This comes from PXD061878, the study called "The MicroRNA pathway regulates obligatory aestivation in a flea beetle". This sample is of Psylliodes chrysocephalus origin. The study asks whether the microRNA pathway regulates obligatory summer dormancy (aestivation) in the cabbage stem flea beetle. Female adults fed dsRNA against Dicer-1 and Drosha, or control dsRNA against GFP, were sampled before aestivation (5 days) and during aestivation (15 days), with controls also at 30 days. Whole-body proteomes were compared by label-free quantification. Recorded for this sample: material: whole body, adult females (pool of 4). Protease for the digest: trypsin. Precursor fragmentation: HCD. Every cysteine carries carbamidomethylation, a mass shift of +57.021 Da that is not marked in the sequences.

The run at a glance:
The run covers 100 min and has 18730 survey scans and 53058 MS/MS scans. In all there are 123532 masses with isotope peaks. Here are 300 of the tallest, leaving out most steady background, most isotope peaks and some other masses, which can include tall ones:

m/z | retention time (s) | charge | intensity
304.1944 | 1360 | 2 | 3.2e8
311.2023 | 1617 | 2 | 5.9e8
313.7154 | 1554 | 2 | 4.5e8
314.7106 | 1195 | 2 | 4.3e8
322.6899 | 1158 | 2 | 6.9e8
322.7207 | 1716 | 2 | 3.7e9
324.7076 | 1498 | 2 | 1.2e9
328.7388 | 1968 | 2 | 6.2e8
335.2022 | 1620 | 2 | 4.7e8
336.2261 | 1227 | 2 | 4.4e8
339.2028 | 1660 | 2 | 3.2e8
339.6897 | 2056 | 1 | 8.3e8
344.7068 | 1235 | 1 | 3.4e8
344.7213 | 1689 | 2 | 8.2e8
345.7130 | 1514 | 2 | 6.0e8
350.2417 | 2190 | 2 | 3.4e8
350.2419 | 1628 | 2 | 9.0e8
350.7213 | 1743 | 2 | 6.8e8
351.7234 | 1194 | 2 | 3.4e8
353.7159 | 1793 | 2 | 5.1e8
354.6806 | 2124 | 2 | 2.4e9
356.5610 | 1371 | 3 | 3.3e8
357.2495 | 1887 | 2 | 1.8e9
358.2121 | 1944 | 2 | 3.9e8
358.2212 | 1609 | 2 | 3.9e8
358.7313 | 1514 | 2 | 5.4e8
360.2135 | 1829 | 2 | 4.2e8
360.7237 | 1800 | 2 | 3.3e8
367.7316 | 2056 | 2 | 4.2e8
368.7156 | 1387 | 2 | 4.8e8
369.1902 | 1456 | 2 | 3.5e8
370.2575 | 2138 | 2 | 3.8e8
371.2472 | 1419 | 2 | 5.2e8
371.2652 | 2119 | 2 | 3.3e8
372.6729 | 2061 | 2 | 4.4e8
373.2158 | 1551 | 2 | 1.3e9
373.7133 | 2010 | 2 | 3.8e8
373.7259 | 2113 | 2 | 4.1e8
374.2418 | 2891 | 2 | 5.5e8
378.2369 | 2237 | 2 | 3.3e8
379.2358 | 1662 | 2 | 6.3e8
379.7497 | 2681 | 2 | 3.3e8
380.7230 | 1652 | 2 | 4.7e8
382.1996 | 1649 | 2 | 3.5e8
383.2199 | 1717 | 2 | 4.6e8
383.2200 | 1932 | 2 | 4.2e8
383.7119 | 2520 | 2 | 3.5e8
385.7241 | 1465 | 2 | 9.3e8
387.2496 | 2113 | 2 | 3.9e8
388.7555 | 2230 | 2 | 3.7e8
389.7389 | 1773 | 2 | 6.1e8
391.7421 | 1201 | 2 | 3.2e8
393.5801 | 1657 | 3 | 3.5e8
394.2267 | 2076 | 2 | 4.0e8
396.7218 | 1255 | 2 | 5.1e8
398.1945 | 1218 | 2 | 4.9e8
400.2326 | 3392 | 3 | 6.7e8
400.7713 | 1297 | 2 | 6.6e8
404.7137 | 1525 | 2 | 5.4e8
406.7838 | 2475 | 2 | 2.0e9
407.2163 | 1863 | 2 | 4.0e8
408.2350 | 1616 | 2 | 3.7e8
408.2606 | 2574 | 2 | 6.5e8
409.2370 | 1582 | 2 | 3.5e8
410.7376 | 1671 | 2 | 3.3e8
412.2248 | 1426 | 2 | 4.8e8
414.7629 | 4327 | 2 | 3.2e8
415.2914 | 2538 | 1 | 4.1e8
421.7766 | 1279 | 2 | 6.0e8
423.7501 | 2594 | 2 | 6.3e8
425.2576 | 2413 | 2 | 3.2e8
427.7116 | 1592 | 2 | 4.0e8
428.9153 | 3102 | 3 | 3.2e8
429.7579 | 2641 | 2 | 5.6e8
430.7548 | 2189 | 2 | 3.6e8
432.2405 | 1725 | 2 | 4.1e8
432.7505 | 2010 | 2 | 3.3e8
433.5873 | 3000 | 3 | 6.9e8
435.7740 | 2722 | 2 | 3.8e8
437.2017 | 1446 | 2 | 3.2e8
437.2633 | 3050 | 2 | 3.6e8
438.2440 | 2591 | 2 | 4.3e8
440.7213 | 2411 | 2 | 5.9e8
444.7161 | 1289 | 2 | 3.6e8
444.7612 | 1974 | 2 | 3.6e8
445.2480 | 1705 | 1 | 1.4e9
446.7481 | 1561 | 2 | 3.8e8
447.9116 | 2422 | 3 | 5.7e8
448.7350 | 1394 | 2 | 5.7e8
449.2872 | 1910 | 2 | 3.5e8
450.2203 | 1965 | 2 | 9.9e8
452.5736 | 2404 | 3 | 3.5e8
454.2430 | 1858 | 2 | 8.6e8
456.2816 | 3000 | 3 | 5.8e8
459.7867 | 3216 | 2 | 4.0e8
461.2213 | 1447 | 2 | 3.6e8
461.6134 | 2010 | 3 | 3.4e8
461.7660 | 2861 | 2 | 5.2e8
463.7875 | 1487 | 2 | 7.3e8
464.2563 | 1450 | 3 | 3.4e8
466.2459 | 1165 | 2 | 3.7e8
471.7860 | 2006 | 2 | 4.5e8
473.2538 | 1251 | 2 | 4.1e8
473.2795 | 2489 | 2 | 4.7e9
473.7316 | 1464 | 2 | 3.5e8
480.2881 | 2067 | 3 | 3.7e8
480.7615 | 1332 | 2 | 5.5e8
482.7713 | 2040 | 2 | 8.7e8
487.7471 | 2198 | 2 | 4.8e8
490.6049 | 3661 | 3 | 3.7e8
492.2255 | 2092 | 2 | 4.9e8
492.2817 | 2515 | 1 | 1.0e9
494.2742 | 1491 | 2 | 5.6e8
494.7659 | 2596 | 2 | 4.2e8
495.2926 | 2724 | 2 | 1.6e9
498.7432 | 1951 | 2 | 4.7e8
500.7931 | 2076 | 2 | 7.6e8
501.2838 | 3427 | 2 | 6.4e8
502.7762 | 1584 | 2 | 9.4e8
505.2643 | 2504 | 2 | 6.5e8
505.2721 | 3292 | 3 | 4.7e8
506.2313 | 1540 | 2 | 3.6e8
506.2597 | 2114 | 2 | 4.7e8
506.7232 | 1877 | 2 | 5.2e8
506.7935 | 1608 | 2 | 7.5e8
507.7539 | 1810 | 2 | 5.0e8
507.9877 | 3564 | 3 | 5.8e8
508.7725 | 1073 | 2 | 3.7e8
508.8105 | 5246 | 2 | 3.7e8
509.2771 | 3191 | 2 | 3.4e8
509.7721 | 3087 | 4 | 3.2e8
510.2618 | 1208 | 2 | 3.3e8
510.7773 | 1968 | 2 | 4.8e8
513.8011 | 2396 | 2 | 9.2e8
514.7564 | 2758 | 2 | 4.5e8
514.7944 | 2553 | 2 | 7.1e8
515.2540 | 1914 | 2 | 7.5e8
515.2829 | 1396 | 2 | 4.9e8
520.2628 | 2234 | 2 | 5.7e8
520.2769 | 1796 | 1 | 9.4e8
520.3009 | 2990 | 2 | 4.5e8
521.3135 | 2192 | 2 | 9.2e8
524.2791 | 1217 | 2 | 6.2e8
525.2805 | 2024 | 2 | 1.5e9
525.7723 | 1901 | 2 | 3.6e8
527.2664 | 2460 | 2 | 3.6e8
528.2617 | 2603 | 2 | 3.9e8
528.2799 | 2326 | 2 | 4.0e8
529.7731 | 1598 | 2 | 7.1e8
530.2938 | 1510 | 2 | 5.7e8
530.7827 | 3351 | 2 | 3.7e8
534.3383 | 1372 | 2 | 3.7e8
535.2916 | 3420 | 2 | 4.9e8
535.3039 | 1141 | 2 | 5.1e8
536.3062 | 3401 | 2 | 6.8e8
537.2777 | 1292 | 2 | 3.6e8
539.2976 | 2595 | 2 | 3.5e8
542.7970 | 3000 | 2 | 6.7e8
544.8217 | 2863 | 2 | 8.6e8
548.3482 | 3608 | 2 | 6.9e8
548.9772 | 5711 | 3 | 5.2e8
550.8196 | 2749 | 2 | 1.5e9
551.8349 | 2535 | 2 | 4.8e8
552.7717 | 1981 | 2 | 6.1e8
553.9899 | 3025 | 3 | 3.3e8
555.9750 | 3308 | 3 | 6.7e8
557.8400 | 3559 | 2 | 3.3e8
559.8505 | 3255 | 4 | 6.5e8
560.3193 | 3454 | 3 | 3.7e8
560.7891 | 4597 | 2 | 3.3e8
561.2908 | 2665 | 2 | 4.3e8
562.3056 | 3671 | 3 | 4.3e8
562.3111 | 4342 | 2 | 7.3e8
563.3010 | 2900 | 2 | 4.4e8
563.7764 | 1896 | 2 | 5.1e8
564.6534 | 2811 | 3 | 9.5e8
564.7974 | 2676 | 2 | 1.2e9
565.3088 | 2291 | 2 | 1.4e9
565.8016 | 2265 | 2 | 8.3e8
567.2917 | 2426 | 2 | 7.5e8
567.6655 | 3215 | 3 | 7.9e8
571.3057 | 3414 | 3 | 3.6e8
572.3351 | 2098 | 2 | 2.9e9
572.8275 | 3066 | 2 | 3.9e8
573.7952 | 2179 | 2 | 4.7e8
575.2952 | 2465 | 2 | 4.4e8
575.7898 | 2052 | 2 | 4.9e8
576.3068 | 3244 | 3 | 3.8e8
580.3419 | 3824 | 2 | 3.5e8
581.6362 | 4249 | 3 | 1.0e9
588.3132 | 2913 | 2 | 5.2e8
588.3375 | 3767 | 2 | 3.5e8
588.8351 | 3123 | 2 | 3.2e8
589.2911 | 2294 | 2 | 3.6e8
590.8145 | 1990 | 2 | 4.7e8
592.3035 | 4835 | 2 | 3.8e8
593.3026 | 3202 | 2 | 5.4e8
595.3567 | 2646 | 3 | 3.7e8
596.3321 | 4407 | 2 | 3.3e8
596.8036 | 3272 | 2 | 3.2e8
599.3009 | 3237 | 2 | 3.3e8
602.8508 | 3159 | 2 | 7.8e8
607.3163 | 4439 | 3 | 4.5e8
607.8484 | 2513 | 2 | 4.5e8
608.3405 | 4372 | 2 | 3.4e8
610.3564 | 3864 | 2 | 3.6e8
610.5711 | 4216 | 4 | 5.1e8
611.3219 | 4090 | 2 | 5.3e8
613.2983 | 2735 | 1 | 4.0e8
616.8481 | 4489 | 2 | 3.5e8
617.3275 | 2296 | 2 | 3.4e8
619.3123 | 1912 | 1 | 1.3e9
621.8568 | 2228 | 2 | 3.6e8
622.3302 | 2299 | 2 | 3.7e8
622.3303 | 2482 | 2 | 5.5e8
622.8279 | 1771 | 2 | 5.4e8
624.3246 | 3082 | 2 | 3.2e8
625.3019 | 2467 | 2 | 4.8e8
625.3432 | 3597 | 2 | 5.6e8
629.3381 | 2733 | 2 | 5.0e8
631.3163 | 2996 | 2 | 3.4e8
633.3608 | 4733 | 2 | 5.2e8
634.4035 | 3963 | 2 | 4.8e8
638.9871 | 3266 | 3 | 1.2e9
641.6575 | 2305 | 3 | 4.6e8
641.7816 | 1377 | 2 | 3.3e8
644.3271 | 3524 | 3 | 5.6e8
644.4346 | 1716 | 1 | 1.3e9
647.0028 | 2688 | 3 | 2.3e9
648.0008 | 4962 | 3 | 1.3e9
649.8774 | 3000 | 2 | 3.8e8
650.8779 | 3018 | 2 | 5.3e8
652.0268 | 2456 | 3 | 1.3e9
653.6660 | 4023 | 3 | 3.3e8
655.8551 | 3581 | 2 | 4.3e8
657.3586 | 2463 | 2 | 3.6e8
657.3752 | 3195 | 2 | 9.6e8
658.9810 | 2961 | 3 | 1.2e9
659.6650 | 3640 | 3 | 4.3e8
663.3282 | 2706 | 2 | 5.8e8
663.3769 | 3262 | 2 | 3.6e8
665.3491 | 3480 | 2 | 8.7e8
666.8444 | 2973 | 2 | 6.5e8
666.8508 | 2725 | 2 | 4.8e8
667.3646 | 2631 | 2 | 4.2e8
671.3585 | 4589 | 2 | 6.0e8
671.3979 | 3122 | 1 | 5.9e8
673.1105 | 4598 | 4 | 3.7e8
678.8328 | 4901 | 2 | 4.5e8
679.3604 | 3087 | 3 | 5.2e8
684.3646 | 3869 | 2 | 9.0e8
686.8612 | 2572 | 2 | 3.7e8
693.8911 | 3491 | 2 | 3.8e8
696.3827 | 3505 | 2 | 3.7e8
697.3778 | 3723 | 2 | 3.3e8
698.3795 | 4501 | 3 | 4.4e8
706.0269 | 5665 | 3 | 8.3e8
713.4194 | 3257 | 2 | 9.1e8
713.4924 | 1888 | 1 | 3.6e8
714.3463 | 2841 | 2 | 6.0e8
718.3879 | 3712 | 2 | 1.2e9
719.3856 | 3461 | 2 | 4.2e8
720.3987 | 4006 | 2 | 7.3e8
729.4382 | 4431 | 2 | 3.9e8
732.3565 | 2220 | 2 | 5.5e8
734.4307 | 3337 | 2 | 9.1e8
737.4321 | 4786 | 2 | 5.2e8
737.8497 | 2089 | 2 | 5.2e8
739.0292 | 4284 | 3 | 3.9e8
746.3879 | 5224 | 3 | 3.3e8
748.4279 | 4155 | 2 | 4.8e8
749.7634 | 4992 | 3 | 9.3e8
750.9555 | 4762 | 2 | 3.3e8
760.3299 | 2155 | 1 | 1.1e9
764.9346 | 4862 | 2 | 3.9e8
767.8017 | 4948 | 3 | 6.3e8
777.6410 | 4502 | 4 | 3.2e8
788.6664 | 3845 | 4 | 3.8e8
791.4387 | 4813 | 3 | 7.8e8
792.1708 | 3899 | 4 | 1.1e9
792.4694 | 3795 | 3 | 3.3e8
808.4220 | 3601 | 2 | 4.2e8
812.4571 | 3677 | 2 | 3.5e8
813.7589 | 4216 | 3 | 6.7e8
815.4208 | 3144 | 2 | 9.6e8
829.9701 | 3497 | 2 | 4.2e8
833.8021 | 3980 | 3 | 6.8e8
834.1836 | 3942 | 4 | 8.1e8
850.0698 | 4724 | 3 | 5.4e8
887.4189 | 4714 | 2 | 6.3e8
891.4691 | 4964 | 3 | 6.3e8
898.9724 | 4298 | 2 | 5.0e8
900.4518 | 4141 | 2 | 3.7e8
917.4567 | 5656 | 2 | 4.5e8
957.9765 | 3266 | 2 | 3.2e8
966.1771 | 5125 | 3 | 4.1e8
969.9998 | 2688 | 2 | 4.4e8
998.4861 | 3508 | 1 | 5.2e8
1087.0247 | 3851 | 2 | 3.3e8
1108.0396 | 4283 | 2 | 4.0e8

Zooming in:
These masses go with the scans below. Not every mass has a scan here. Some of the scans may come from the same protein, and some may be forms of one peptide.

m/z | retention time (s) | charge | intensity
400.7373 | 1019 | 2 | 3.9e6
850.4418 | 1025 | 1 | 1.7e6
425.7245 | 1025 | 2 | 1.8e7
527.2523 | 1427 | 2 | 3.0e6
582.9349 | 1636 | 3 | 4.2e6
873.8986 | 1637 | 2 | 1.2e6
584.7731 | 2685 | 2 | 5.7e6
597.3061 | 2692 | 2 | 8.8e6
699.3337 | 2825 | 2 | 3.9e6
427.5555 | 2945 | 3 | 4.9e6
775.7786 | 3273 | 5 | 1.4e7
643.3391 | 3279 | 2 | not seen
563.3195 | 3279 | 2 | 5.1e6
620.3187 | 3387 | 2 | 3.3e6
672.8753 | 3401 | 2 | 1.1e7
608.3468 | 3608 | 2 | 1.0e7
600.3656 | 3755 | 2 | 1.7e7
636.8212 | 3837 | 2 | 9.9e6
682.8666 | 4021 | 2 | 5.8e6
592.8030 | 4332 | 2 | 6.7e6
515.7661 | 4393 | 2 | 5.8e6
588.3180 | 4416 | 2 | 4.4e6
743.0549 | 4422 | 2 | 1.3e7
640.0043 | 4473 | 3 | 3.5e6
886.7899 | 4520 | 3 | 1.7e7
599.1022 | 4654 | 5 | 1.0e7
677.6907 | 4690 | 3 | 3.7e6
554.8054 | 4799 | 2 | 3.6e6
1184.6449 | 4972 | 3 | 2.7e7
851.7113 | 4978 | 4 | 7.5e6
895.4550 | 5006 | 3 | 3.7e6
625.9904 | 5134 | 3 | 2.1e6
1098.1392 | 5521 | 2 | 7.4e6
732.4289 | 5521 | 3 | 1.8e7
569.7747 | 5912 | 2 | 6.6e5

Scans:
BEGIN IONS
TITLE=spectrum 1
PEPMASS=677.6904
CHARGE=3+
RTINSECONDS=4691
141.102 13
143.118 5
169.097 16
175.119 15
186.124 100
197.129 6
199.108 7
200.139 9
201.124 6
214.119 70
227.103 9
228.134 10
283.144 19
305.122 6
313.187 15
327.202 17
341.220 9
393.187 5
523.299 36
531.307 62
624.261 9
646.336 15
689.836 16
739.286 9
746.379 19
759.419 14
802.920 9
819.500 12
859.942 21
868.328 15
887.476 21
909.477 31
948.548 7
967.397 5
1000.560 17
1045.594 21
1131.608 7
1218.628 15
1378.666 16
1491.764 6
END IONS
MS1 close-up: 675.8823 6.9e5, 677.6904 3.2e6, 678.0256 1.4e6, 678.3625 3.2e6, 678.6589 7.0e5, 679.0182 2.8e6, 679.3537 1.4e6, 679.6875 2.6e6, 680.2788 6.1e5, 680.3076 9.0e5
Matched peaks:
175.119 y1
186.124 a2
200.139 internal NL-CO
214.119 b2
228.134 internal NL
313.187 b3
327.202 internal VNL
341.220 internal NLL
531.307 y4
646.336 y5
689.836 y11++
746.379 y12++
759.419 y6
802.920 y13++
859.942 y14++
887.476 y7
909.477 y15++
1000.560 y8
1131.608 y9
1218.628 y10
1378.666 y11
Call: NVVNLLCSMLQIDPMKR
Confidence: 99%
Could also be: n/a
Likely interfering peptide: ITIFQSLGMAVEDCAMSR (3+, m/z 676.99): y5 624.261, y6 739.286, y7 868.328, y8 967.397

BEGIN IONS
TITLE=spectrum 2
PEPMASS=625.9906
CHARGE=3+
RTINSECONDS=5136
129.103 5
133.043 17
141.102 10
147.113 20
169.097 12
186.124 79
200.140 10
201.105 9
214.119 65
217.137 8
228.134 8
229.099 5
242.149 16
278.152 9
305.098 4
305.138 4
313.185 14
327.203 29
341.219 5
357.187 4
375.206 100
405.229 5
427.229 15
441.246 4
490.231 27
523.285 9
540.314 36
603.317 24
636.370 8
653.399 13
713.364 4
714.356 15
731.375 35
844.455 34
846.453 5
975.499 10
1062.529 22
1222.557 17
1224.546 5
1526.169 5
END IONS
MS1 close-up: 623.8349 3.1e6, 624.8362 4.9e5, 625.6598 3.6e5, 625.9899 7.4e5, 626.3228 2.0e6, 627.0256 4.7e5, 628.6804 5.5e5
Matched peaks:
129.103 y1-H2O
133.043 imm. C(cam)
147.113 y1
186.124 a2
200.140 internal NL-CO
201.105 internal PM-CO
214.119 b2
228.134 internal NL
229.099 internal PM
242.149 internal LQ
278.152 y2
313.185 b3
327.203 internal VNL
341.219 internal NLL
357.187 y6-H2O++
375.206 y3
427.229 b4
490.231 y4
523.285 b5-NH3
540.314 b5
603.317 y5
636.370 b6-NH3
653.399 b6
713.364 y6-H2O
714.356 y6-NH3
731.375 y6
844.455 y7
975.499 y8
1062.529 y9
1222.557 y10
Call: NVVNLLCSMLQIDPMK at M+1
Confidence: 99%
Could also be: n/a

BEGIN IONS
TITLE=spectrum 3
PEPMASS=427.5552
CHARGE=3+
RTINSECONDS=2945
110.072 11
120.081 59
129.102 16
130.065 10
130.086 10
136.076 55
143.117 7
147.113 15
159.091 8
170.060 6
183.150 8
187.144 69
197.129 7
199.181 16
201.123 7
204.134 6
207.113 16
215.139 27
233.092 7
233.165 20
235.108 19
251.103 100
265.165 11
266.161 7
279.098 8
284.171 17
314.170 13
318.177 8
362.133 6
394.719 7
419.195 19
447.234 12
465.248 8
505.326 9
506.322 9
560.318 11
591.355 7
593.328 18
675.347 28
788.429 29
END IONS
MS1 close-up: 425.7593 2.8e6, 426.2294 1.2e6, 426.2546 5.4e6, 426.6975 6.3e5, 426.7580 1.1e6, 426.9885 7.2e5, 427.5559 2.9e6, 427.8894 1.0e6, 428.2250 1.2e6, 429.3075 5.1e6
Matched peaks:
110.072 imm. H
129.102 y1-H2O
130.086 y1-NH3
136.076 imm. Y
147.113 y1
187.144 internal TL-CO
197.129 internal TL-H2O
215.139 internal TL
251.103 a2
266.161 y2-H2O
279.098 b2
284.171 y2
362.133 b3-H2O
394.719 y6++
447.234 y3
560.318 y4
675.347 y5
788.429 y6
Call: DYTLIDLYHK
Confidence: 99%
Could also be: n/a

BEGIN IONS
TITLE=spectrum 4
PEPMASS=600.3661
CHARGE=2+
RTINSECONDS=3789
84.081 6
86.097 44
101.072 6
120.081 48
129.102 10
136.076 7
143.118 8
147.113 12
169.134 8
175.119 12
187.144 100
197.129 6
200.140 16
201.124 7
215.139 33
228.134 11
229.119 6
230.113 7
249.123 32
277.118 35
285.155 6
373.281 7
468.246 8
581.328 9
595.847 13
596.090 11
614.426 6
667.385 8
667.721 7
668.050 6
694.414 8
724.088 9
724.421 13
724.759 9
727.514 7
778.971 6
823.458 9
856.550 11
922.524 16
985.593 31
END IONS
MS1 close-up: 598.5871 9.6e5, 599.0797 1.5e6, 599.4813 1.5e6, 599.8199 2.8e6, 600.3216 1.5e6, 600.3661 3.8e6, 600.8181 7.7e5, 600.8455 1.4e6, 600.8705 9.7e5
Matched peaks:
84.081 imm. K-NH3
86.097 imm. L/I
101.072 imm. Q
129.102 y1-H2O
147.113 y1
187.144 a2
197.129 b2-H2O
215.139 b2
373.281 y3
614.426 y5
727.514 y6
856.550 y7
922.524 b8-H2O
985.593 y8
Call: TLEEIQILLK
Confidence: 99%
Could also be: n/a

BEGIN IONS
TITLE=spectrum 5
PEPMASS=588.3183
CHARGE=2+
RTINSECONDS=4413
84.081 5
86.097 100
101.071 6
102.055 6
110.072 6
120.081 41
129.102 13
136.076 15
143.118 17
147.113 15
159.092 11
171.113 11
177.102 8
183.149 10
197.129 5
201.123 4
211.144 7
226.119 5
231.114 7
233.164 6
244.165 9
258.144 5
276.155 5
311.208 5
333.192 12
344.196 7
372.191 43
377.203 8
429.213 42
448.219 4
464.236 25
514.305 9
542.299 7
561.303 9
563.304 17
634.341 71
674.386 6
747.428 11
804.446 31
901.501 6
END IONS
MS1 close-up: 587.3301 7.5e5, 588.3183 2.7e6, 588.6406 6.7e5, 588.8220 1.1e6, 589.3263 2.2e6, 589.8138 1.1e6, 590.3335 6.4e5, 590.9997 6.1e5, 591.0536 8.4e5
Matched peaks:
84.081 imm. K-NH3
86.097 imm. L/I
101.071 imm. Q
102.055 imm. E
120.081 imm. F
129.102 y1-H2O
143.118 internal LG-CO
147.113 y1
171.113 internal LG
231.114 a2
258.144 y2-H2O
276.155 y2
344.196 a3
372.191 b3
377.203 y3
429.213 b4
464.236 y4
514.305 a5
542.299 b5
563.304 y5
634.341 y6
747.428 y7
804.446 y8
Call: [-17.0265]-QFLGIAVSTEK
Confidence: 99%
Could also be: n/a

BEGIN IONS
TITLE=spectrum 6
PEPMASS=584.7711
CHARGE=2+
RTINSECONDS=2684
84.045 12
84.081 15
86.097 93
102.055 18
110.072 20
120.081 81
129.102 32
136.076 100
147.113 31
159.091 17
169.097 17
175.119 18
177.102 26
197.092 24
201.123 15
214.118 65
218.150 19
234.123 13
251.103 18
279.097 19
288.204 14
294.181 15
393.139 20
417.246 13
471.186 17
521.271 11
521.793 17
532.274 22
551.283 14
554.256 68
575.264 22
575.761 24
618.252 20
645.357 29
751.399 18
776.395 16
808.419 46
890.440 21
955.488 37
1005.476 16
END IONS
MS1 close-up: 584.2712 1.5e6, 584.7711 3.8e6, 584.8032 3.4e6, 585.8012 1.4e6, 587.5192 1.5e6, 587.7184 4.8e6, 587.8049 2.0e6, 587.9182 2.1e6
Matched peaks:
84.045 imm. E-H2O
86.097 imm. L/I
102.055 imm. E
136.076 imm. Y
175.119 y1
251.103 a2
279.097 b2
288.204 y2
393.139 b3
417.246 y3
532.274 y4
575.761 prec-H2O++
645.357 y5
776.395 y6
890.440 y7
1005.476 y8
Call: YDNMLDELR
Confidence: 99%
Could also be: n/a
Likely interfering peptide: VNFGSLEQFK (2+, m/z 584.80): y1 147.113, b2 214.118, y2 294.181, y4 551.283, y6 751.399, y7 808.419, y8 955.488

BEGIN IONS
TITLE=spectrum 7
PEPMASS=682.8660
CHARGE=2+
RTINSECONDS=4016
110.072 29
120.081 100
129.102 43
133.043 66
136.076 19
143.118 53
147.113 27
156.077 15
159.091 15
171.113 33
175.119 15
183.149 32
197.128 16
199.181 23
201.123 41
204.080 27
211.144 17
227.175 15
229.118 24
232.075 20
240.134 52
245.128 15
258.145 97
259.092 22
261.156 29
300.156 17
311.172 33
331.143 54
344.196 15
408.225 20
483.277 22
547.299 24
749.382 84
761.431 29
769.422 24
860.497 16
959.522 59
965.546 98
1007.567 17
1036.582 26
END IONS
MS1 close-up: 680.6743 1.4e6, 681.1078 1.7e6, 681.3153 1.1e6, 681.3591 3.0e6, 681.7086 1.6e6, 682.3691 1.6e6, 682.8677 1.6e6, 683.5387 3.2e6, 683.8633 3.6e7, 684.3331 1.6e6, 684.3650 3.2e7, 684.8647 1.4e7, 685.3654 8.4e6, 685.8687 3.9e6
Matched peaks:
120.081 imm. F
129.102 y1-H2O
136.076 imm. Y
147.113 y1
240.134 b3-H2O
258.145 b3
261.156 y2
749.382 y6
959.522 y8
Call: SGIFPIPDYLNK at M+1
Confidence: 85%
Could also be: other (15%)

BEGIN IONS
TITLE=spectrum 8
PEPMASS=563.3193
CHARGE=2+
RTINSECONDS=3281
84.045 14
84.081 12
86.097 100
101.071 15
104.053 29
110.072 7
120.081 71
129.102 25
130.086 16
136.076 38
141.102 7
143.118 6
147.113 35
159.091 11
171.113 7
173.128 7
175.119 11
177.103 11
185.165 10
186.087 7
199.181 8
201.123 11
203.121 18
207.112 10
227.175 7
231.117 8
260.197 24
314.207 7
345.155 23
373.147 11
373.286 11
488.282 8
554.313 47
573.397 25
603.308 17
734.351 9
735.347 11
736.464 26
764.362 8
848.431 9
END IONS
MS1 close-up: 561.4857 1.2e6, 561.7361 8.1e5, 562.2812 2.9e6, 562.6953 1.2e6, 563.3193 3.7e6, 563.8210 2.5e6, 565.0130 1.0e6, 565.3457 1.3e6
Matched peaks:
84.045 imm. Q-NH3
84.081 imm. K-NH3
86.097 imm. L/I
101.071 a1
120.081 imm. F
129.102 y1-H2O
130.086 y1-NH3
136.076 imm. Y
147.113 y1
173.128 internal SI-CO
186.087 b2
199.181 internal IL-CO
201.123 internal SI
227.175 internal IL
260.197 y2
314.207 internal SIL
373.147 b4-NH3
554.313 prec-H2O++
573.397 y5
735.347 b7-H2O
736.464 y6
848.431 b8-H2O
Call: QGGFYSILLK
Confidence: 99%
Could also be: n/a

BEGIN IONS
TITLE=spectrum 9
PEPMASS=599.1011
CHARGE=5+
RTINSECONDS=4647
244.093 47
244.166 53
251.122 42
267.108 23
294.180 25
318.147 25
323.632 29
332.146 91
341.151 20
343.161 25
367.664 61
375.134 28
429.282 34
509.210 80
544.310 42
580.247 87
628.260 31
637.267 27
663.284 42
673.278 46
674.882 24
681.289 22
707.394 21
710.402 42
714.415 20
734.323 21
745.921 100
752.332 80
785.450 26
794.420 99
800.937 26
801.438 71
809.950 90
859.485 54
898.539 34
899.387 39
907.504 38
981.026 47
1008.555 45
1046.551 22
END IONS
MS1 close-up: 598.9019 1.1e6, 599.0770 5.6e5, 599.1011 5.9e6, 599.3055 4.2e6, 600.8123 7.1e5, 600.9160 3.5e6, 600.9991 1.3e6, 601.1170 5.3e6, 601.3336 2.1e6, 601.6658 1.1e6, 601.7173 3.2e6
Matched peaks:
244.093 internal NE
244.166 y2
267.108 b2
332.146 b7-H2O++
341.151 b7++
343.161 internal NEV
367.664 b8-H2O++
375.134 internal MNE
429.282 y4
509.210 b5
544.310 y5
580.247 b6
628.260 b12-H2O++
637.267 b12++
663.284 b7-H2O
674.882 y13++
681.289 b7
710.402 y14++
714.415 y7
734.323 b8-H2O
745.921 y15++
752.332 b8
785.450 y8
800.937 y16-H2O++
801.438 y16-NH3++
809.950 y16++
859.485 y17++
898.539 y9
981.026 y19++
1046.551 y20++
Call: HEAGNATAFMNEVQAAAEHLLAAVDGKPK at M+1
Confidence: 99%
Could also be: n/a

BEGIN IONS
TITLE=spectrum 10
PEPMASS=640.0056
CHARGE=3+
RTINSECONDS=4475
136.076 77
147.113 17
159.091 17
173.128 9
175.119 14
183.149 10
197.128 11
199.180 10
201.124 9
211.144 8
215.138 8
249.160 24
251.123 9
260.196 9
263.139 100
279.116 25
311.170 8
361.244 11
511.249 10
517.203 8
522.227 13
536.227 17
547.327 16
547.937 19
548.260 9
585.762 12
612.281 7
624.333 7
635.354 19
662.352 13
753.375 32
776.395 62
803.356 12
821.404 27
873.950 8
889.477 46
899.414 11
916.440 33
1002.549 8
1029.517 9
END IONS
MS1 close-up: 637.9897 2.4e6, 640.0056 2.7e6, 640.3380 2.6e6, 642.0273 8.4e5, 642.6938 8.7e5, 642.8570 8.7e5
Matched peaks:
136.076 imm. Y
147.113 y1
159.091 imm. W
183.149 a2
197.128 internal PV
211.144 b2
215.138 internal TI
260.196 y2
311.170 internal PVN
361.244 y3
511.249 internal PVNAE
517.203 internal NDWT
547.327 y4
624.333 b6
662.352 y5
753.375 b7
776.395 y6
889.477 y7
899.414 b8-NH3
916.440 b8
1002.549 y8
1029.517 b9
Call: LPVNAEEYLINDWTIK
Confidence: 99%
Could also be: n/a

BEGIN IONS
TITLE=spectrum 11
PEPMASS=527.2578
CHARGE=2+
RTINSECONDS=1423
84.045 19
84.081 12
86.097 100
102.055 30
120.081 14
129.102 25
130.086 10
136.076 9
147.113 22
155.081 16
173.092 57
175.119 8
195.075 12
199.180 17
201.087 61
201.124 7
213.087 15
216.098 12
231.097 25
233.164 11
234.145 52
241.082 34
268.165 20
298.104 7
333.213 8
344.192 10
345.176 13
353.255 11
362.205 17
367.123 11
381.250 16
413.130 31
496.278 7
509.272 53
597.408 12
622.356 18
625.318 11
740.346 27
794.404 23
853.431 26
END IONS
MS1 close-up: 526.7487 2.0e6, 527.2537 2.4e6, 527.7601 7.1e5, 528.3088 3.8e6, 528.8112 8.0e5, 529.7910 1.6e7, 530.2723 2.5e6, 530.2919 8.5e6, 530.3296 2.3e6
Matched peaks:
84.045 imm. E-H2O
84.081 imm. K-NH3
86.097 imm. L/I
102.055 imm. E
129.102 y1-H2O
130.086 y1-NH3
136.076 imm. Y
147.113 y1
173.092 a2
201.087 b2
234.145 y2
333.213 y3
496.278 y4
625.318 y5
740.346 y6
853.431 y7
Call: AEIDEYVSK
Confidence: 99%
Could also be: n/a

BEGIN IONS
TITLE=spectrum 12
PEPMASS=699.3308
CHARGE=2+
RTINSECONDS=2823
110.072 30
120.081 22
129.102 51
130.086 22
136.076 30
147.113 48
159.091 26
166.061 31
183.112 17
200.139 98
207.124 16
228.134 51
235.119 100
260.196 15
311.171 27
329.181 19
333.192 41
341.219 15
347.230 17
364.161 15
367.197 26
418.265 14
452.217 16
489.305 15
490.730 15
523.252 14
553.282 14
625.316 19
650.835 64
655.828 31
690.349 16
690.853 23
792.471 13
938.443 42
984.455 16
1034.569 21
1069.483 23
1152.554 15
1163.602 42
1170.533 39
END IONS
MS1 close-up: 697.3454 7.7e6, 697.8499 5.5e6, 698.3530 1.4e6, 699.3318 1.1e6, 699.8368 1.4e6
Matched peaks:
129.102 y1-H2O
130.086 y1-NH3
147.113 y1
200.139 a2
228.134 b2
311.171 b3-H2O
329.181 b3
452.217 y4
523.252 y5
938.443 y9
1069.483 y10
1170.533 y11
Call: NLTMGMNLASMSK
Confidence: 99%
Could also be: n/a

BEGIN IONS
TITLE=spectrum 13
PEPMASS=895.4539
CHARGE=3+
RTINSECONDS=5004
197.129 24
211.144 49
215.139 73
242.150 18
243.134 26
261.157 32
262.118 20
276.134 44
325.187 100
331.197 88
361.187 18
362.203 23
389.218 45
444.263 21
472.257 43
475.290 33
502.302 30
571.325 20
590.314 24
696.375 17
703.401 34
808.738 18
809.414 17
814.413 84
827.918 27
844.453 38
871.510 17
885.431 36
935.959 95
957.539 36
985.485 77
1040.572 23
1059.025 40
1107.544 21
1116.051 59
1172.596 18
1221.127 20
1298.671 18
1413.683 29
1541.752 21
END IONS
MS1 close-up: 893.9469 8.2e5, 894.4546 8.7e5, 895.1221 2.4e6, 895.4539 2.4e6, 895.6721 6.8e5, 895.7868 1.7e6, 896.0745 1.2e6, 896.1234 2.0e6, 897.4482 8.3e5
Matched peaks:
211.144 internal LP
215.139 a2
242.150 internal IQ
243.134 b2
261.157 y3
262.118 internal NF
325.187 internal PLN
361.187 internal NFV
362.203 y4
472.257 internal PLNF
475.290 y5
571.325 internal PLNFV
590.314 y6
696.375 b6-H2O
703.401 y7
814.413 y22+++
827.918 y15++
885.431 y16++
935.959 y17++
985.485 y18++
1040.572 y10
1059.025 y19++
1107.544 y20-NH3++
1116.051 y20++
1172.596 y21++
1221.127 y22++
1298.671 y12
1413.683 y13
1541.752 y14
Call: ELPLNFVTDIQDEESHILDLTGGK at M+1
Confidence: 99%
Could also be: n/a

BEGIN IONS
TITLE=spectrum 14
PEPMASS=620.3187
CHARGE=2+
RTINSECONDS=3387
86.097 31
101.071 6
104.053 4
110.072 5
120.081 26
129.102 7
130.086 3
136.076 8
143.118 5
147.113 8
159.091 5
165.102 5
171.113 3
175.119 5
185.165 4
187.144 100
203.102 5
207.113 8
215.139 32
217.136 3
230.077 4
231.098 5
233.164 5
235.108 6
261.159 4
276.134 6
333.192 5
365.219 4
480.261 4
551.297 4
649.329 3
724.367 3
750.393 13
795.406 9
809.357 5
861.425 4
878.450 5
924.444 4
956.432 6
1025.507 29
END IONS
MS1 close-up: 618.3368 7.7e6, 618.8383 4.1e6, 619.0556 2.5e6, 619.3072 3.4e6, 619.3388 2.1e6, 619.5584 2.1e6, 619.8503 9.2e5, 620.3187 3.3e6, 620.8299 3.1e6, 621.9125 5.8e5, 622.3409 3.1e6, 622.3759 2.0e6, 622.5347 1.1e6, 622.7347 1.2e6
Matched peaks:
86.097 imm. L/I
104.053 imm. M
120.081 imm. F
129.102 y1-H2O
130.086 y1-NH3
147.113 y1
187.144 a2
203.102 internal TE-CO
215.139 b2
231.098 internal TE
233.164 internal LF-CO
261.159 internal LF
365.219 y3
724.367 y6
795.406 y7
924.444 y8
1025.507 y9
Call: TITEAMDLFAK
Confidence: 99%
Could also be: n/a

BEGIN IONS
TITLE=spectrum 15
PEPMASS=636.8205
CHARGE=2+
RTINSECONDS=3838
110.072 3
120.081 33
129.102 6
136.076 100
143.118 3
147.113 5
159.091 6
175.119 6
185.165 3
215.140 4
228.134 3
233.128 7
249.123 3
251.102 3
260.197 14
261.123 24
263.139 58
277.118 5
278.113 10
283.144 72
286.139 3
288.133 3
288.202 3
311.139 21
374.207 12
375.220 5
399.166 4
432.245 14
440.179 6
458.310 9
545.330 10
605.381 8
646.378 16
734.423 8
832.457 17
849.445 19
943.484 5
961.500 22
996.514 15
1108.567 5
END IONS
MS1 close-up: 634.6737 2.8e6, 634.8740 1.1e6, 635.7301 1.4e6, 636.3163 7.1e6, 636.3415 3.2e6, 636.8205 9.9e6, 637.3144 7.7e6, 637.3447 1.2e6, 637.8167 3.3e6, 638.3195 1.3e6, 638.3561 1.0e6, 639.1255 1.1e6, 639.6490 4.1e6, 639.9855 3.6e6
Matched peaks:
120.081 imm. F
129.102 y1-H2O
136.076 imm. Y
147.113 y1
159.091 imm. W
215.140 internal TI
249.123 internal FE-CO
260.197 y2
277.118 internal FE
283.144 a2
286.139 internal IGD
288.133 internal WT
311.139 b2
375.220 y3
432.245 y4
440.179 b3
545.330 y5
646.378 y6
832.457 y7
943.484 y8-H2O
961.500 y8
1108.567 y9
Call: YFEWTIGDLK at M+1
Confidence: 99%
Could also be: n/a

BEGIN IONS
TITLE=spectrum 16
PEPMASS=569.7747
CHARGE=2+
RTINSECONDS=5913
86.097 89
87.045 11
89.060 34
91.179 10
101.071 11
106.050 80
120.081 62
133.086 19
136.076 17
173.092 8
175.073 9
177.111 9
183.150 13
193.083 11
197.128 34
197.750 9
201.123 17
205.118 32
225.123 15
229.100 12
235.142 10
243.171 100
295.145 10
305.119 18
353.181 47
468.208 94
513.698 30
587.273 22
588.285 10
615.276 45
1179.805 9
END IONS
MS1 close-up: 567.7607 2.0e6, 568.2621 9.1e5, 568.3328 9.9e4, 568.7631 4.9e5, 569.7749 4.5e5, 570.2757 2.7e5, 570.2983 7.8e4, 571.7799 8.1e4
Matched peaks:
86.097 imm. L/I
101.071 imm. Q
106.050 y1
120.081 imm. F
173.092 internal AT
197.128 a2
201.123 internal TV
205.118 y2
225.123 b2
295.145 internal FF
353.181 b3
468.208 b4
615.276 b5
Call: [-17.0265]-QLQDFFATVS
Confidence: 99%
Could also be: n/a

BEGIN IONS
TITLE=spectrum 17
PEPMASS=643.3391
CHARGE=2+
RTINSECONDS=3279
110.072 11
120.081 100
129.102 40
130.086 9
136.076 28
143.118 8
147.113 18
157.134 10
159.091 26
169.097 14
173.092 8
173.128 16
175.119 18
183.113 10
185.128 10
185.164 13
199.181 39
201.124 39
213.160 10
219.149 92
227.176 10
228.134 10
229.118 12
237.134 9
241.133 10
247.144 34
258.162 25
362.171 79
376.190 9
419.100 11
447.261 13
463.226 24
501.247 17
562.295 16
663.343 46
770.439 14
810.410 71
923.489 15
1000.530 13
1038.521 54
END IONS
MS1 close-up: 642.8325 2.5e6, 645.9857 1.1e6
Matched peaks:
120.081 imm. F
173.128 internal TV-CO
175.119 y1
183.113 internal TV-H2O
201.124 internal TV
219.149 a2
229.118 internal DI
247.144 b2
362.171 b3
376.190 y3
463.226 y4
562.295 y5
663.343 y6
810.410 y7
923.489 y8
1038.521 y9
Call: FVDIFTVSSNR at M+1
Confidence: 90%
Could also be: n/a

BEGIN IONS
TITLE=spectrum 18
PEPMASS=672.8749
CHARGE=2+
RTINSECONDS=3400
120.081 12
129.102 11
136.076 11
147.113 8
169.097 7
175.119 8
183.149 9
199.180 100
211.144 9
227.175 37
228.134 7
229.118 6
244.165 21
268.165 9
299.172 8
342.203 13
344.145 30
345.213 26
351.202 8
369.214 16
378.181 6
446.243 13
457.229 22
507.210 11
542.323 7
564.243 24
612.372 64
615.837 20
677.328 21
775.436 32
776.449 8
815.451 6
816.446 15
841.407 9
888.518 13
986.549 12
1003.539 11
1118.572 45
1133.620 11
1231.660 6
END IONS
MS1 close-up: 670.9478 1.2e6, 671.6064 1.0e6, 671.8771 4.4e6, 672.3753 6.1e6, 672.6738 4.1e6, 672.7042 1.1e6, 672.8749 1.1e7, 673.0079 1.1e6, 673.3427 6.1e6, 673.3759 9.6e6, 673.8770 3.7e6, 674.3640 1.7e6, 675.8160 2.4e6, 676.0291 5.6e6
Matched peaks:
129.102 y1-H2O
136.076 imm. Y
147.113 y1
169.097 internal PA
199.180 a2
227.175 b2
229.118 internal LD
244.165 y2
268.165 internal PAV
342.203 b3
344.145 internal LDD
345.213 y3
369.214 internal PAVT
457.229 b4
507.210 internal DDLY
612.372 y6
775.436 y7
888.518 y8
1003.539 y9
1118.572 y10
1231.660 y11
Call: LLDDLYPAVTPK
Confidence: 99%
Could also be: n/a

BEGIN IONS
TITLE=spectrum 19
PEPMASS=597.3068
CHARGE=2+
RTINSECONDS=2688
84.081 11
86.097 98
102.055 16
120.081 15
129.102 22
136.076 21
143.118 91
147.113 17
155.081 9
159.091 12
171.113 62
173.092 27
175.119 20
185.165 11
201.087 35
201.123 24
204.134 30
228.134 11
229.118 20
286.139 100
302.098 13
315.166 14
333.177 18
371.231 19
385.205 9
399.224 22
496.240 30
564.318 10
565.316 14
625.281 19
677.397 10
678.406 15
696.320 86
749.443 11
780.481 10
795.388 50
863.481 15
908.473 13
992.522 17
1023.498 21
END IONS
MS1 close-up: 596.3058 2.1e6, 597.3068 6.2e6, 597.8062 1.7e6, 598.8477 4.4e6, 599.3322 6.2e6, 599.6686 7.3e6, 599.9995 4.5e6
Matched peaks:
84.081 imm. K-NH3
86.097 imm. L/I
102.055 imm. E
129.102 y1-H2O
136.076 imm. Y
143.118 a2
147.113 y1
171.113 b2
173.092 internal AE-CO
201.087 internal AE
201.123 internal LD-CO
204.134 y2
229.118 internal LD
286.139 b3
315.166 y3-H2O
333.177 y3
371.231 a4
399.224 b4
496.240 y4
625.281 y5
696.320 y6
795.388 y7
908.473 y8
1023.498 y9
Call: GLDLVAEYEGK
Confidence: 99%
Could also be: n/a

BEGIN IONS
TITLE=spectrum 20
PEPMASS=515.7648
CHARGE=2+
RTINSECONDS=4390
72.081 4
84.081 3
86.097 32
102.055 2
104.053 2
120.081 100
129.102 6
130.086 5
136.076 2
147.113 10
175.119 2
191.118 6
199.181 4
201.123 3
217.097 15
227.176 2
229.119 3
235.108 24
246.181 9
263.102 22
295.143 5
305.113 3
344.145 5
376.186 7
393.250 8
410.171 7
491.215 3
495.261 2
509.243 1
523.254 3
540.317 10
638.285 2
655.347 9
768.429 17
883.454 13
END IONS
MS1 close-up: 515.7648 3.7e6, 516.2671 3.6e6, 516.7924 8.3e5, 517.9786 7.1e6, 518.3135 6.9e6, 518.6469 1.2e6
Matched peaks:
72.081 imm. V
84.081 imm. K-NH3
86.097 imm. L/I
120.081 imm. F
129.102 y1-H2O
130.086 y1-NH3
147.113 y1
201.123 internal DL-CO
229.119 internal DL
235.108 a2
246.181 y2
263.102 b2
295.143 internal FF
344.145 internal DLD
376.186 b3
393.250 y3
410.171 internal DFF
491.215 b4
509.243 internal DFFV
523.254 internal LDFF
540.317 y4
638.285 b5
655.347 y5
768.429 y6
883.454 y7
Call: FDLDFFVK
Confidence: 99%
Could also be: n/a

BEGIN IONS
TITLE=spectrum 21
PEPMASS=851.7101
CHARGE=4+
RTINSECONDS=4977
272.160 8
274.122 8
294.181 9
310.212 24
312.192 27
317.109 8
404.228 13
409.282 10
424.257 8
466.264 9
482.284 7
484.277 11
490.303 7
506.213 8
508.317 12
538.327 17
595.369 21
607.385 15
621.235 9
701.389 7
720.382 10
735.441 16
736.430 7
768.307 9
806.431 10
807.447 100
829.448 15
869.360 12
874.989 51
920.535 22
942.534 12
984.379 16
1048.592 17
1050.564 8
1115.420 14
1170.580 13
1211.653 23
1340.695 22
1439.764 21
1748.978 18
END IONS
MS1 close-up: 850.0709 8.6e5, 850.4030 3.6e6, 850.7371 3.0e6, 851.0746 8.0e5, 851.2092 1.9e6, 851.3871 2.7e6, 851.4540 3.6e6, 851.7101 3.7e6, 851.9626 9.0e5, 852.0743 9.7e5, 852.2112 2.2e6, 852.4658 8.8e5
Matched peaks:
294.181 internal TPL-H2O
310.212 internal VPL
312.192 internal TPL
317.109 internal SDN
404.228 y7++
409.282 internal VPLV
424.257 internal PVVQ
466.264 b5-H2O
482.284 y4
484.277 b5
508.317 internal PLTPV
538.327 internal PLVVE
595.369 y5
607.385 internal PLTPVV
701.389 internal PLVVEY
720.382 y12++
807.447 y7
874.989 y15++
920.535 y8
1048.592 y9
1211.653 y10
1340.695 y11
1439.764 y12
1748.978 y15
Call: ATPLTPVVQLSMSDNVPLVVEYQIPDLGHLR at M+2
Confidence: 85%
Could also be: other (15%)

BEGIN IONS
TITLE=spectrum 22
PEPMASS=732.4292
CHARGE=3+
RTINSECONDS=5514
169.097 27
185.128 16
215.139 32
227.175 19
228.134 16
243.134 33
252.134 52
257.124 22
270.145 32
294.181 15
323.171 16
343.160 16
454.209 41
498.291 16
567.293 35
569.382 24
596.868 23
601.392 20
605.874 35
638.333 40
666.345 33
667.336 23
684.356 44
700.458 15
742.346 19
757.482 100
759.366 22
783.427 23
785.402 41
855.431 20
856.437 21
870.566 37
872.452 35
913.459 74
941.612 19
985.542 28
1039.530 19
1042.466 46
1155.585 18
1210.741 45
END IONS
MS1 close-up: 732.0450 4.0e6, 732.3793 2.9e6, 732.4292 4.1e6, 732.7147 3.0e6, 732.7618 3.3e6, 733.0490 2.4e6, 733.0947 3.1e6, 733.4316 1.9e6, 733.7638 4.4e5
Matched peaks:
185.128 b2
252.134 internal PAT-H2O
270.145 internal PAT
596.868 y12-H2O++
601.392 y5
605.874 y12++
700.458 y6
742.346 b7-NH3
757.482 y7
759.366 b7
855.431 b8-NH3
856.437 b8-NH3 13C
870.566 y8
872.452 b8
941.612 y9
985.542 b9
1210.741 y12
Call: LALNMDTLIPATALGVVELIK
Confidence: 90%
Could also be: n/a

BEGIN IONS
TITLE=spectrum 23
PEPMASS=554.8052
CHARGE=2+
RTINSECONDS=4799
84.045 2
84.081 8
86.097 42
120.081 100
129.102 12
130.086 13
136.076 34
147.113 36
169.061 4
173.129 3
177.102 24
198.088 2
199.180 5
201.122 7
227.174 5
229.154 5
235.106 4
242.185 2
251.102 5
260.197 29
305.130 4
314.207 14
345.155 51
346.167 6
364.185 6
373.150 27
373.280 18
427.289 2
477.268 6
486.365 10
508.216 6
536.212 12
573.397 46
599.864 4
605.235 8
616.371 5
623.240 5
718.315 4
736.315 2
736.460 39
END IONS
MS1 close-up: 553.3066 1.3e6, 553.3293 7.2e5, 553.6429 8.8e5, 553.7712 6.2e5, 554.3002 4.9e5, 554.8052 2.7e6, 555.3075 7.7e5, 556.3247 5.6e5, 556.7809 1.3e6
Relative to scan 8, the neutral mass is about 17.03 Da lighter. Shared peaks include scan 8's y1, y2, y5 and y6. Shifted by that mass: that scan's b2 to 169.061.
Matched peaks:
84.045 a1
84.081 imm. K-NH3
86.097 imm. L/I
120.081 imm. F
129.102 y1-H2O
130.086 y1-NH3
136.076 imm. Y
147.113 y1
169.061 b2
173.129 internal SI-CO
198.088 a3
199.180 internal IL-CO
201.122 internal SI
227.174 internal IL
242.185 y2-H2O
251.102 internal YS
260.197 y2
314.207 internal SIL
345.155 a4
364.185 internal YSI
373.150 b4
373.280 y3
427.289 internal SILL
477.268 internal YSIL
486.365 y4
508.216 a5
536.212 b5
573.397 y5
605.235 b6-H2O
623.240 b6
718.315 b7-H2O
736.460 y6
Call: [-17.0265]-QGGFYSILLK
Confidence: 99%
Could also be: n/a

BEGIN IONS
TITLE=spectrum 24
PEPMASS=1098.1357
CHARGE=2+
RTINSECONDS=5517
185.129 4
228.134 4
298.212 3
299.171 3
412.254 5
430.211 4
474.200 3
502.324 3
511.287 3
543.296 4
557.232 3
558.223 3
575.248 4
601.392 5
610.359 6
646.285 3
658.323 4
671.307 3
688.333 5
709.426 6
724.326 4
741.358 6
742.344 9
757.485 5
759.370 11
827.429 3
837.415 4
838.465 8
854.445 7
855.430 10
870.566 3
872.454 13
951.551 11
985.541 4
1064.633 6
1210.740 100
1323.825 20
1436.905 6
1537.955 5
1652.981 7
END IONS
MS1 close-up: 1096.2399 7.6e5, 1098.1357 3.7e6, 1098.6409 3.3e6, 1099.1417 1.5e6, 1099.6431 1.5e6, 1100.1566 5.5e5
Same neutral mass as scan 22, in a different charge state and at about the same time. The peaks in common include that scan's b2, b7, b8, b9, y5, y7, y8 and y12.
Matched peaks:
185.129 b2
228.134 internal LN
298.212 b3
299.171 internal ALN
412.254 b4
430.211 internal ALNM
474.200 internal LNMD
502.324 y4
511.287 internal PATALG
543.296 b5
601.392 y5
658.323 b6
741.358 b7-H2O
742.344 b7-NH3
757.485 y7
759.370 b7
854.445 b8-H2O
855.430 b8-NH3
870.566 y8
872.454 b8
985.541 b9
1210.740 y12
1323.825 y13
1436.905 y14
1537.955 y15
1652.981 y16
Call: LALNMDTLIPATALGVVELIK
Confidence: 99%
Could also be: n/a

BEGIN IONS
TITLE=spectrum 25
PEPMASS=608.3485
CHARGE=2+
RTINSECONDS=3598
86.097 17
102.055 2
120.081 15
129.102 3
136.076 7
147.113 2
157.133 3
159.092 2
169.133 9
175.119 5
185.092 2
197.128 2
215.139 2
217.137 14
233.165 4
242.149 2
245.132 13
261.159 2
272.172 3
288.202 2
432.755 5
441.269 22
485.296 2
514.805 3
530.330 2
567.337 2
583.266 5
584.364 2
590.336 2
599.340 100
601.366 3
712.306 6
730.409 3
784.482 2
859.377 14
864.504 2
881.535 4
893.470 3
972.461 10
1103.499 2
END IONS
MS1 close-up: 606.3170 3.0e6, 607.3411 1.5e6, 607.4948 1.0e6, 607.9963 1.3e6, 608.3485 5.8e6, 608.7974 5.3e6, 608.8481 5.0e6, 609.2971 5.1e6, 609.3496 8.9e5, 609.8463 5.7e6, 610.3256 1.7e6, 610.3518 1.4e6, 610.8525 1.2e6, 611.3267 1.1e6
Matched peaks: no ion series assigned
Call: no reliable match
Some peaks fit a peptide that may have been co-isolated: LMIFETFCR (2+, m/z 608.80): y1 175.119, b2 245.132, y4 583.266, y5 712.306, y6 859.377, y7 972.461, y8 1103.499

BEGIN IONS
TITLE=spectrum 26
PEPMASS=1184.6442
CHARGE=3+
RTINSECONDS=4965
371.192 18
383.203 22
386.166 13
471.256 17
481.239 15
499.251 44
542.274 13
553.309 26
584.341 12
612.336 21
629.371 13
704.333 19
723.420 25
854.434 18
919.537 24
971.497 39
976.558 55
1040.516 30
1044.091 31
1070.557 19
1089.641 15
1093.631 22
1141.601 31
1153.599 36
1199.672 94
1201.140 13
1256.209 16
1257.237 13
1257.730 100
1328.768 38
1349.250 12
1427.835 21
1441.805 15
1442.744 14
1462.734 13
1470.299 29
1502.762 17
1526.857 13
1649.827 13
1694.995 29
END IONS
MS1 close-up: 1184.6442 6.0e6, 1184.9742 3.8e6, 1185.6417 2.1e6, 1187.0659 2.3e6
Matched peaks: no ion series assigned
Call: no confident match

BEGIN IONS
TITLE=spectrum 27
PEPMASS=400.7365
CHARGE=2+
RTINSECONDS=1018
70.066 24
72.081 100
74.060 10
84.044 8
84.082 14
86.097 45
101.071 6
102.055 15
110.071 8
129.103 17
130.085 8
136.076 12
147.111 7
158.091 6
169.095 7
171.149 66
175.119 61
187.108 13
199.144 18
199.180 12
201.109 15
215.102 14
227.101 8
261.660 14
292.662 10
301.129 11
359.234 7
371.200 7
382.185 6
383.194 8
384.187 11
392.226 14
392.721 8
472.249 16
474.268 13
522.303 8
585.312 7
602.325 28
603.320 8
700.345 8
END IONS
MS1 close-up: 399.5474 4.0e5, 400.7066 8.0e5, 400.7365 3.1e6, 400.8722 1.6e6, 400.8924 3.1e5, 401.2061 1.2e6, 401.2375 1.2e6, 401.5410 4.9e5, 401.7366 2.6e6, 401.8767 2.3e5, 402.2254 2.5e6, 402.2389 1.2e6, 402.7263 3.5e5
Matched peaks:
72.081 imm. V
84.044 imm. Q-NH3
86.097 imm. L/I
101.071 imm. Q
158.091 y1-NH3
171.149 a2
175.119 y1
199.144 b2
292.662 y5-H2O++
392.226 prec-NH3++
474.268 y4
602.325 y5
Call: VVQDALR
Confidence: 70%
Could also be: other (30%)

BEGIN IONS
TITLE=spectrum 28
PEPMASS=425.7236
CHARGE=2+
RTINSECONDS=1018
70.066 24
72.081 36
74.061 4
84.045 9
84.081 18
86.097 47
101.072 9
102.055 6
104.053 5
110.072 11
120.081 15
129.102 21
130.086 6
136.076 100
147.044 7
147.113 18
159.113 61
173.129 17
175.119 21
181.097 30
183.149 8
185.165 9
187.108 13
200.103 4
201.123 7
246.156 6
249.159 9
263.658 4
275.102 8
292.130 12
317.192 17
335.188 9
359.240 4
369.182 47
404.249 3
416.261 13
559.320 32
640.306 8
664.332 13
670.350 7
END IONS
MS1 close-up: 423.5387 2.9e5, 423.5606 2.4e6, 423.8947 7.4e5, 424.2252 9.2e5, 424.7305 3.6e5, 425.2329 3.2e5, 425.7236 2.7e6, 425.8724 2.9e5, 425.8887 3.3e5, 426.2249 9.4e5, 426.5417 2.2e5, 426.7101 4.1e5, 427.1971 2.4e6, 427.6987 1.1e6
Matched peaks:
84.045 imm. E-H2O
86.097 imm. L/I
101.072 imm. Q
102.055 imm. E
136.076 imm. Y
175.119 y1
246.156 y2
275.102 b2-NH3
292.130 b2
335.188 y6-H2O++
359.240 y3
559.320 y5
670.350 y6-NH3
Call: YQAELAR
Confidence: 98%
Could also be: n/a

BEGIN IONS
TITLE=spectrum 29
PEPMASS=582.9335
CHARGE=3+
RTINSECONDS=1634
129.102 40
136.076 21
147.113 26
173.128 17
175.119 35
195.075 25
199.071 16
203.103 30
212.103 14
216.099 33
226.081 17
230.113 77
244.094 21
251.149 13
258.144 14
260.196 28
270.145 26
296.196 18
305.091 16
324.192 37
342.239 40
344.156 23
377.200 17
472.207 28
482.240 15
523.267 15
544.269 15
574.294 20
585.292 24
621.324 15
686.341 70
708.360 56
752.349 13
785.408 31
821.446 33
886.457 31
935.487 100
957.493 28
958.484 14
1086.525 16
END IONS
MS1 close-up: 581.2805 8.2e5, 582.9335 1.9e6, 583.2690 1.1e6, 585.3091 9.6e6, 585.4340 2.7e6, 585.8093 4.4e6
Matched peaks:
175.119 y1
216.099 a2
226.081 b2-H2O
244.094 b2
258.144 internal SGL
305.091 internal CSG
472.207 y3
585.292 y4
686.341 y5
752.349 y13++
785.408 y6
886.457 y7
957.493 y8
1086.525 y9
Call: NECSGLEATVTICHR
Confidence: 99%
Could also be: n/a
Likely interfering peptide: TQNLSMLTEK (2+, m/z 582.80): y1 147.113, b2 230.113, b3 344.156, y3 377.200, b5 544.269, y5 621.324, y6 708.360, y7 821.446, y8 935.487

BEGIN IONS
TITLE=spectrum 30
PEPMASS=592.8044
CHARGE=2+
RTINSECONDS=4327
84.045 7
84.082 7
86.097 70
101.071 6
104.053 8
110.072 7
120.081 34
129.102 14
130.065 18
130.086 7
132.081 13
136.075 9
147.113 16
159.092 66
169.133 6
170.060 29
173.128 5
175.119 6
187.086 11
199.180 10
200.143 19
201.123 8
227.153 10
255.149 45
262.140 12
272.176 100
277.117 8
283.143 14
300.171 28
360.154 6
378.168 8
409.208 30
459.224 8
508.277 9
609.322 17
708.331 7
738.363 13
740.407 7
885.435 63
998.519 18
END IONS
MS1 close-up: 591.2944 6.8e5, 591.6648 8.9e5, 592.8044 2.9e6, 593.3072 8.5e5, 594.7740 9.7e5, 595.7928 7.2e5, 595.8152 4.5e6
Matched peaks:
84.045 imm. E-H2O
84.082 imm. K-NH3
86.097 imm. L/I
120.081 imm. F
129.102 y1-H2O
130.086 y1-NH3
147.113 y1
159.092 imm. W
173.128 internal TV-CO
201.123 internal TV
262.140 y2
272.176 a2
277.117 internal FE
300.171 b2
360.154 internal FET-H2O
378.168 internal FET
409.208 y3
508.277 y4
609.322 y5
738.363 y6
885.435 y7
998.519 y8
Call: WLFETVFDK
Confidence: 99%
Could also be: n/a

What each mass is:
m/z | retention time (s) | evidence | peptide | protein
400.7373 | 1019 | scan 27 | VVQDALR (uncertain) | Serine protease K12H4.7 (A0A9P0CIB4), if the peptide is right
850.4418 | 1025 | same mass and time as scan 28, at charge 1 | YQAELAR | Caprin-1 dimerization domain-containing protein (A0A9P0G6I3)
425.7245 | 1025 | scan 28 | YQAELAR | Caprin-1 dimerization domain-containing protein (A0A9P0G6I3)
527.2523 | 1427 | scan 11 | AEIDEYVSK | methenyltetrahydrofolate cyclohydrolase (A0A9P0GE35)
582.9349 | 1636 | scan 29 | NECSGLEATVTICHR | methenyltetrahydrofolate cyclohydrolase (A0A9P0GE35)
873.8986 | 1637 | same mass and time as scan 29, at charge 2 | NECSGLEATVTICHR | methenyltetrahydrofolate cyclohydrolase (A0A9P0GE35)
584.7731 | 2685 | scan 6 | YDNMLDELR | Serine protease K12H4.7 (A0A9P0CIB4)
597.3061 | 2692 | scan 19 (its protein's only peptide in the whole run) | GLDLVAEYEGK | aralkylamine N-acetyltransferase (A0A9P0CNP1) (rests on one peptide)
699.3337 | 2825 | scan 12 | NLTMGMNLASMSK | DNA sliding clamp PCNA (A0A9P0GI88)
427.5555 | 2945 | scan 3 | DYTLIDLYHK | Sphingomyelin phosphodiesterase (A0A9P0GCY2)
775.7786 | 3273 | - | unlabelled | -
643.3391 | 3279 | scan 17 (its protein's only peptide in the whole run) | FVDIFTVSSNR at M+1 | Major facilitator superfamily (MFS) profile domain-containing protein (A0A9P0G9D2) (rests on one peptide)
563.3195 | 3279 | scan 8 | QGGFYSILLK | Sphingomyelin phosphodiesterase (A0A9P0GCY2)
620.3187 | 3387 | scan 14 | TITEAMDLFAK | Sphingomyelin phosphodiesterase (A0A9P0GCY2)
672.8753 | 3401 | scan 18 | LLDDLYPAVTPK | Caprin-1 dimerization domain-containing protein (A0A9P0G6I3)
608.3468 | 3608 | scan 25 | unlabelled | -
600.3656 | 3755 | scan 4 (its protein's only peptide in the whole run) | TLEEIQILLK | Major facilitator superfamily (MFS) profile domain-containing protein (A0A9P0G9D2) (rests on one peptide)
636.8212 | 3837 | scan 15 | YFEWTIGDLK at M+1 | Sphingomyelin phosphodiesterase (A0A9P0GCY2)
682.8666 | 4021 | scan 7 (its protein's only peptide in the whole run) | SGIFPIPDYLNK at M+1 | non-specific serine/threonine protein kinase (A0A9P0G519) (rests on one peptide)
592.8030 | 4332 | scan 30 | WLFETVFDK | Sphingomyelin phosphodiesterase (A0A9P0GCY2)
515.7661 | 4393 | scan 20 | FDLDFFVK | Serine protease K12H4.7 (A0A9P0CIB4)
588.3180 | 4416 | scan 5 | [-17.0265]-QFLGIAVSTEK | Caprin-1 dimerization domain-containing protein (A0A9P0G6I3)
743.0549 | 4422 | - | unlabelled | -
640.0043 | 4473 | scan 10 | LPVNAEEYLINDWTIK | TIP41-like protein (A0A9P0GBY4)
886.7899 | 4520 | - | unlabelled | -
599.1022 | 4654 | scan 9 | HEAGNATAFMNEVQAAAEHLLAAVDGKPK at M+1 | Caprin-1 dimerization domain-containing protein (A0A9P0G6I3)
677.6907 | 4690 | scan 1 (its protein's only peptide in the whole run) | NVVNLLCSMLQIDPMKR | non-specific serine/threonine protein kinase (A0A9P0G519) (rests on one peptide)
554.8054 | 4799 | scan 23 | [-17.0265]-QGGFYSILLK | Sphingomyelin phosphodiesterase (A0A9P0GCY2)
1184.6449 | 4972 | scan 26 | unlabelled | -
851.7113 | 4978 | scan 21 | ATPLTPVVQLSMSDNVPLVVEYQIPDLGHLR at M+2 | DNA sliding clamp PCNA (A0A9P0GI88)
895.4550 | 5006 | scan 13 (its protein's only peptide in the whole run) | ELPLNFVTDIQDEESHILDLTGGK at M+1 | Phosphoenolpyruvate synthase (A0A9P0G794) (rests on one peptide)
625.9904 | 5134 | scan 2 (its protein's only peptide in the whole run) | NVVNLLCSMLQIDPMK at M+1 | non-specific serine/threonine protein kinase (A0A9P0G519) (rests on one peptide)
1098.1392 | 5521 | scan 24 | LALNMDTLIPATALGVVELIK | methenyltetrahydrofolate cyclohydrolase (A0A9P0GE35)
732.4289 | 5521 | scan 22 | LALNMDTLIPATALGVVELIK | methenyltetrahydrofolate cyclohydrolase (A0A9P0GE35)
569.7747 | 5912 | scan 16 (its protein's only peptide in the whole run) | [-17.0265]-QLQDFFATVS | AF-9 ANC1 homology domain-containing protein (A0A9P0DB48) (rests on one peptide)

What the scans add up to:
- Scans 1, 2 and 7: 3 peptides of non-specific serine/threonine protein kinase (PSYICH_LOCUS3172, A0A9P0G519). These scans cover residues 230-258 of its 525 residues.
- Scans 3, 8, 14, 15, 23 and 30: 5 peptides of Sphingomyelin phosphodiesterase (PSYICH_LOCUS5719, A0A9P0GCY2). These scans cover residues 153-162, 272-282, 317-325, 340-349 and 539-548 of its 589 residues.
- Scans 4 and 17: 2 peptides of Major facilitator superfamily (MFS) profile domain-containing protein (PSYICH_LOCUS3642, A0A9P0G9D2). These scans cover residues 241-251 and 447-456 of its 469 residues.
- Scans 5, 9, 18 and 28: 4 peptides of Caprin-1 dimerization domain-containing protein (PSYICH_LOCUS4704, A0A9P0G6I3). These scans cover residues 90-100, 114-120 and 160-200 of its 484 residues.
- Scans 6 and 20: 2 peptides of Serine protease K12H4.7 (PSYICH_LOCUS3289, A0A9P0CIB4). These scans cover residues 340-348 and 388-395 of its 496 residues. Scan 27 may belong here too.
- Scans 11, 22, 24 and 29: 3 peptides of methenyltetrahydrofolate cyclohydrolase (PSYICH_LOCUS10215, A0A9P0GE35). These scans cover residues 58-66, 168-188 and 222-236 of its 339 residues.
- Scans 12 and 21: 2 peptides of DNA sliding clamp PCNA (PSYICH_LOCUS14823, A0A9P0GI88). These scans cover residues 65-77 and 218-248 of its 260 residues.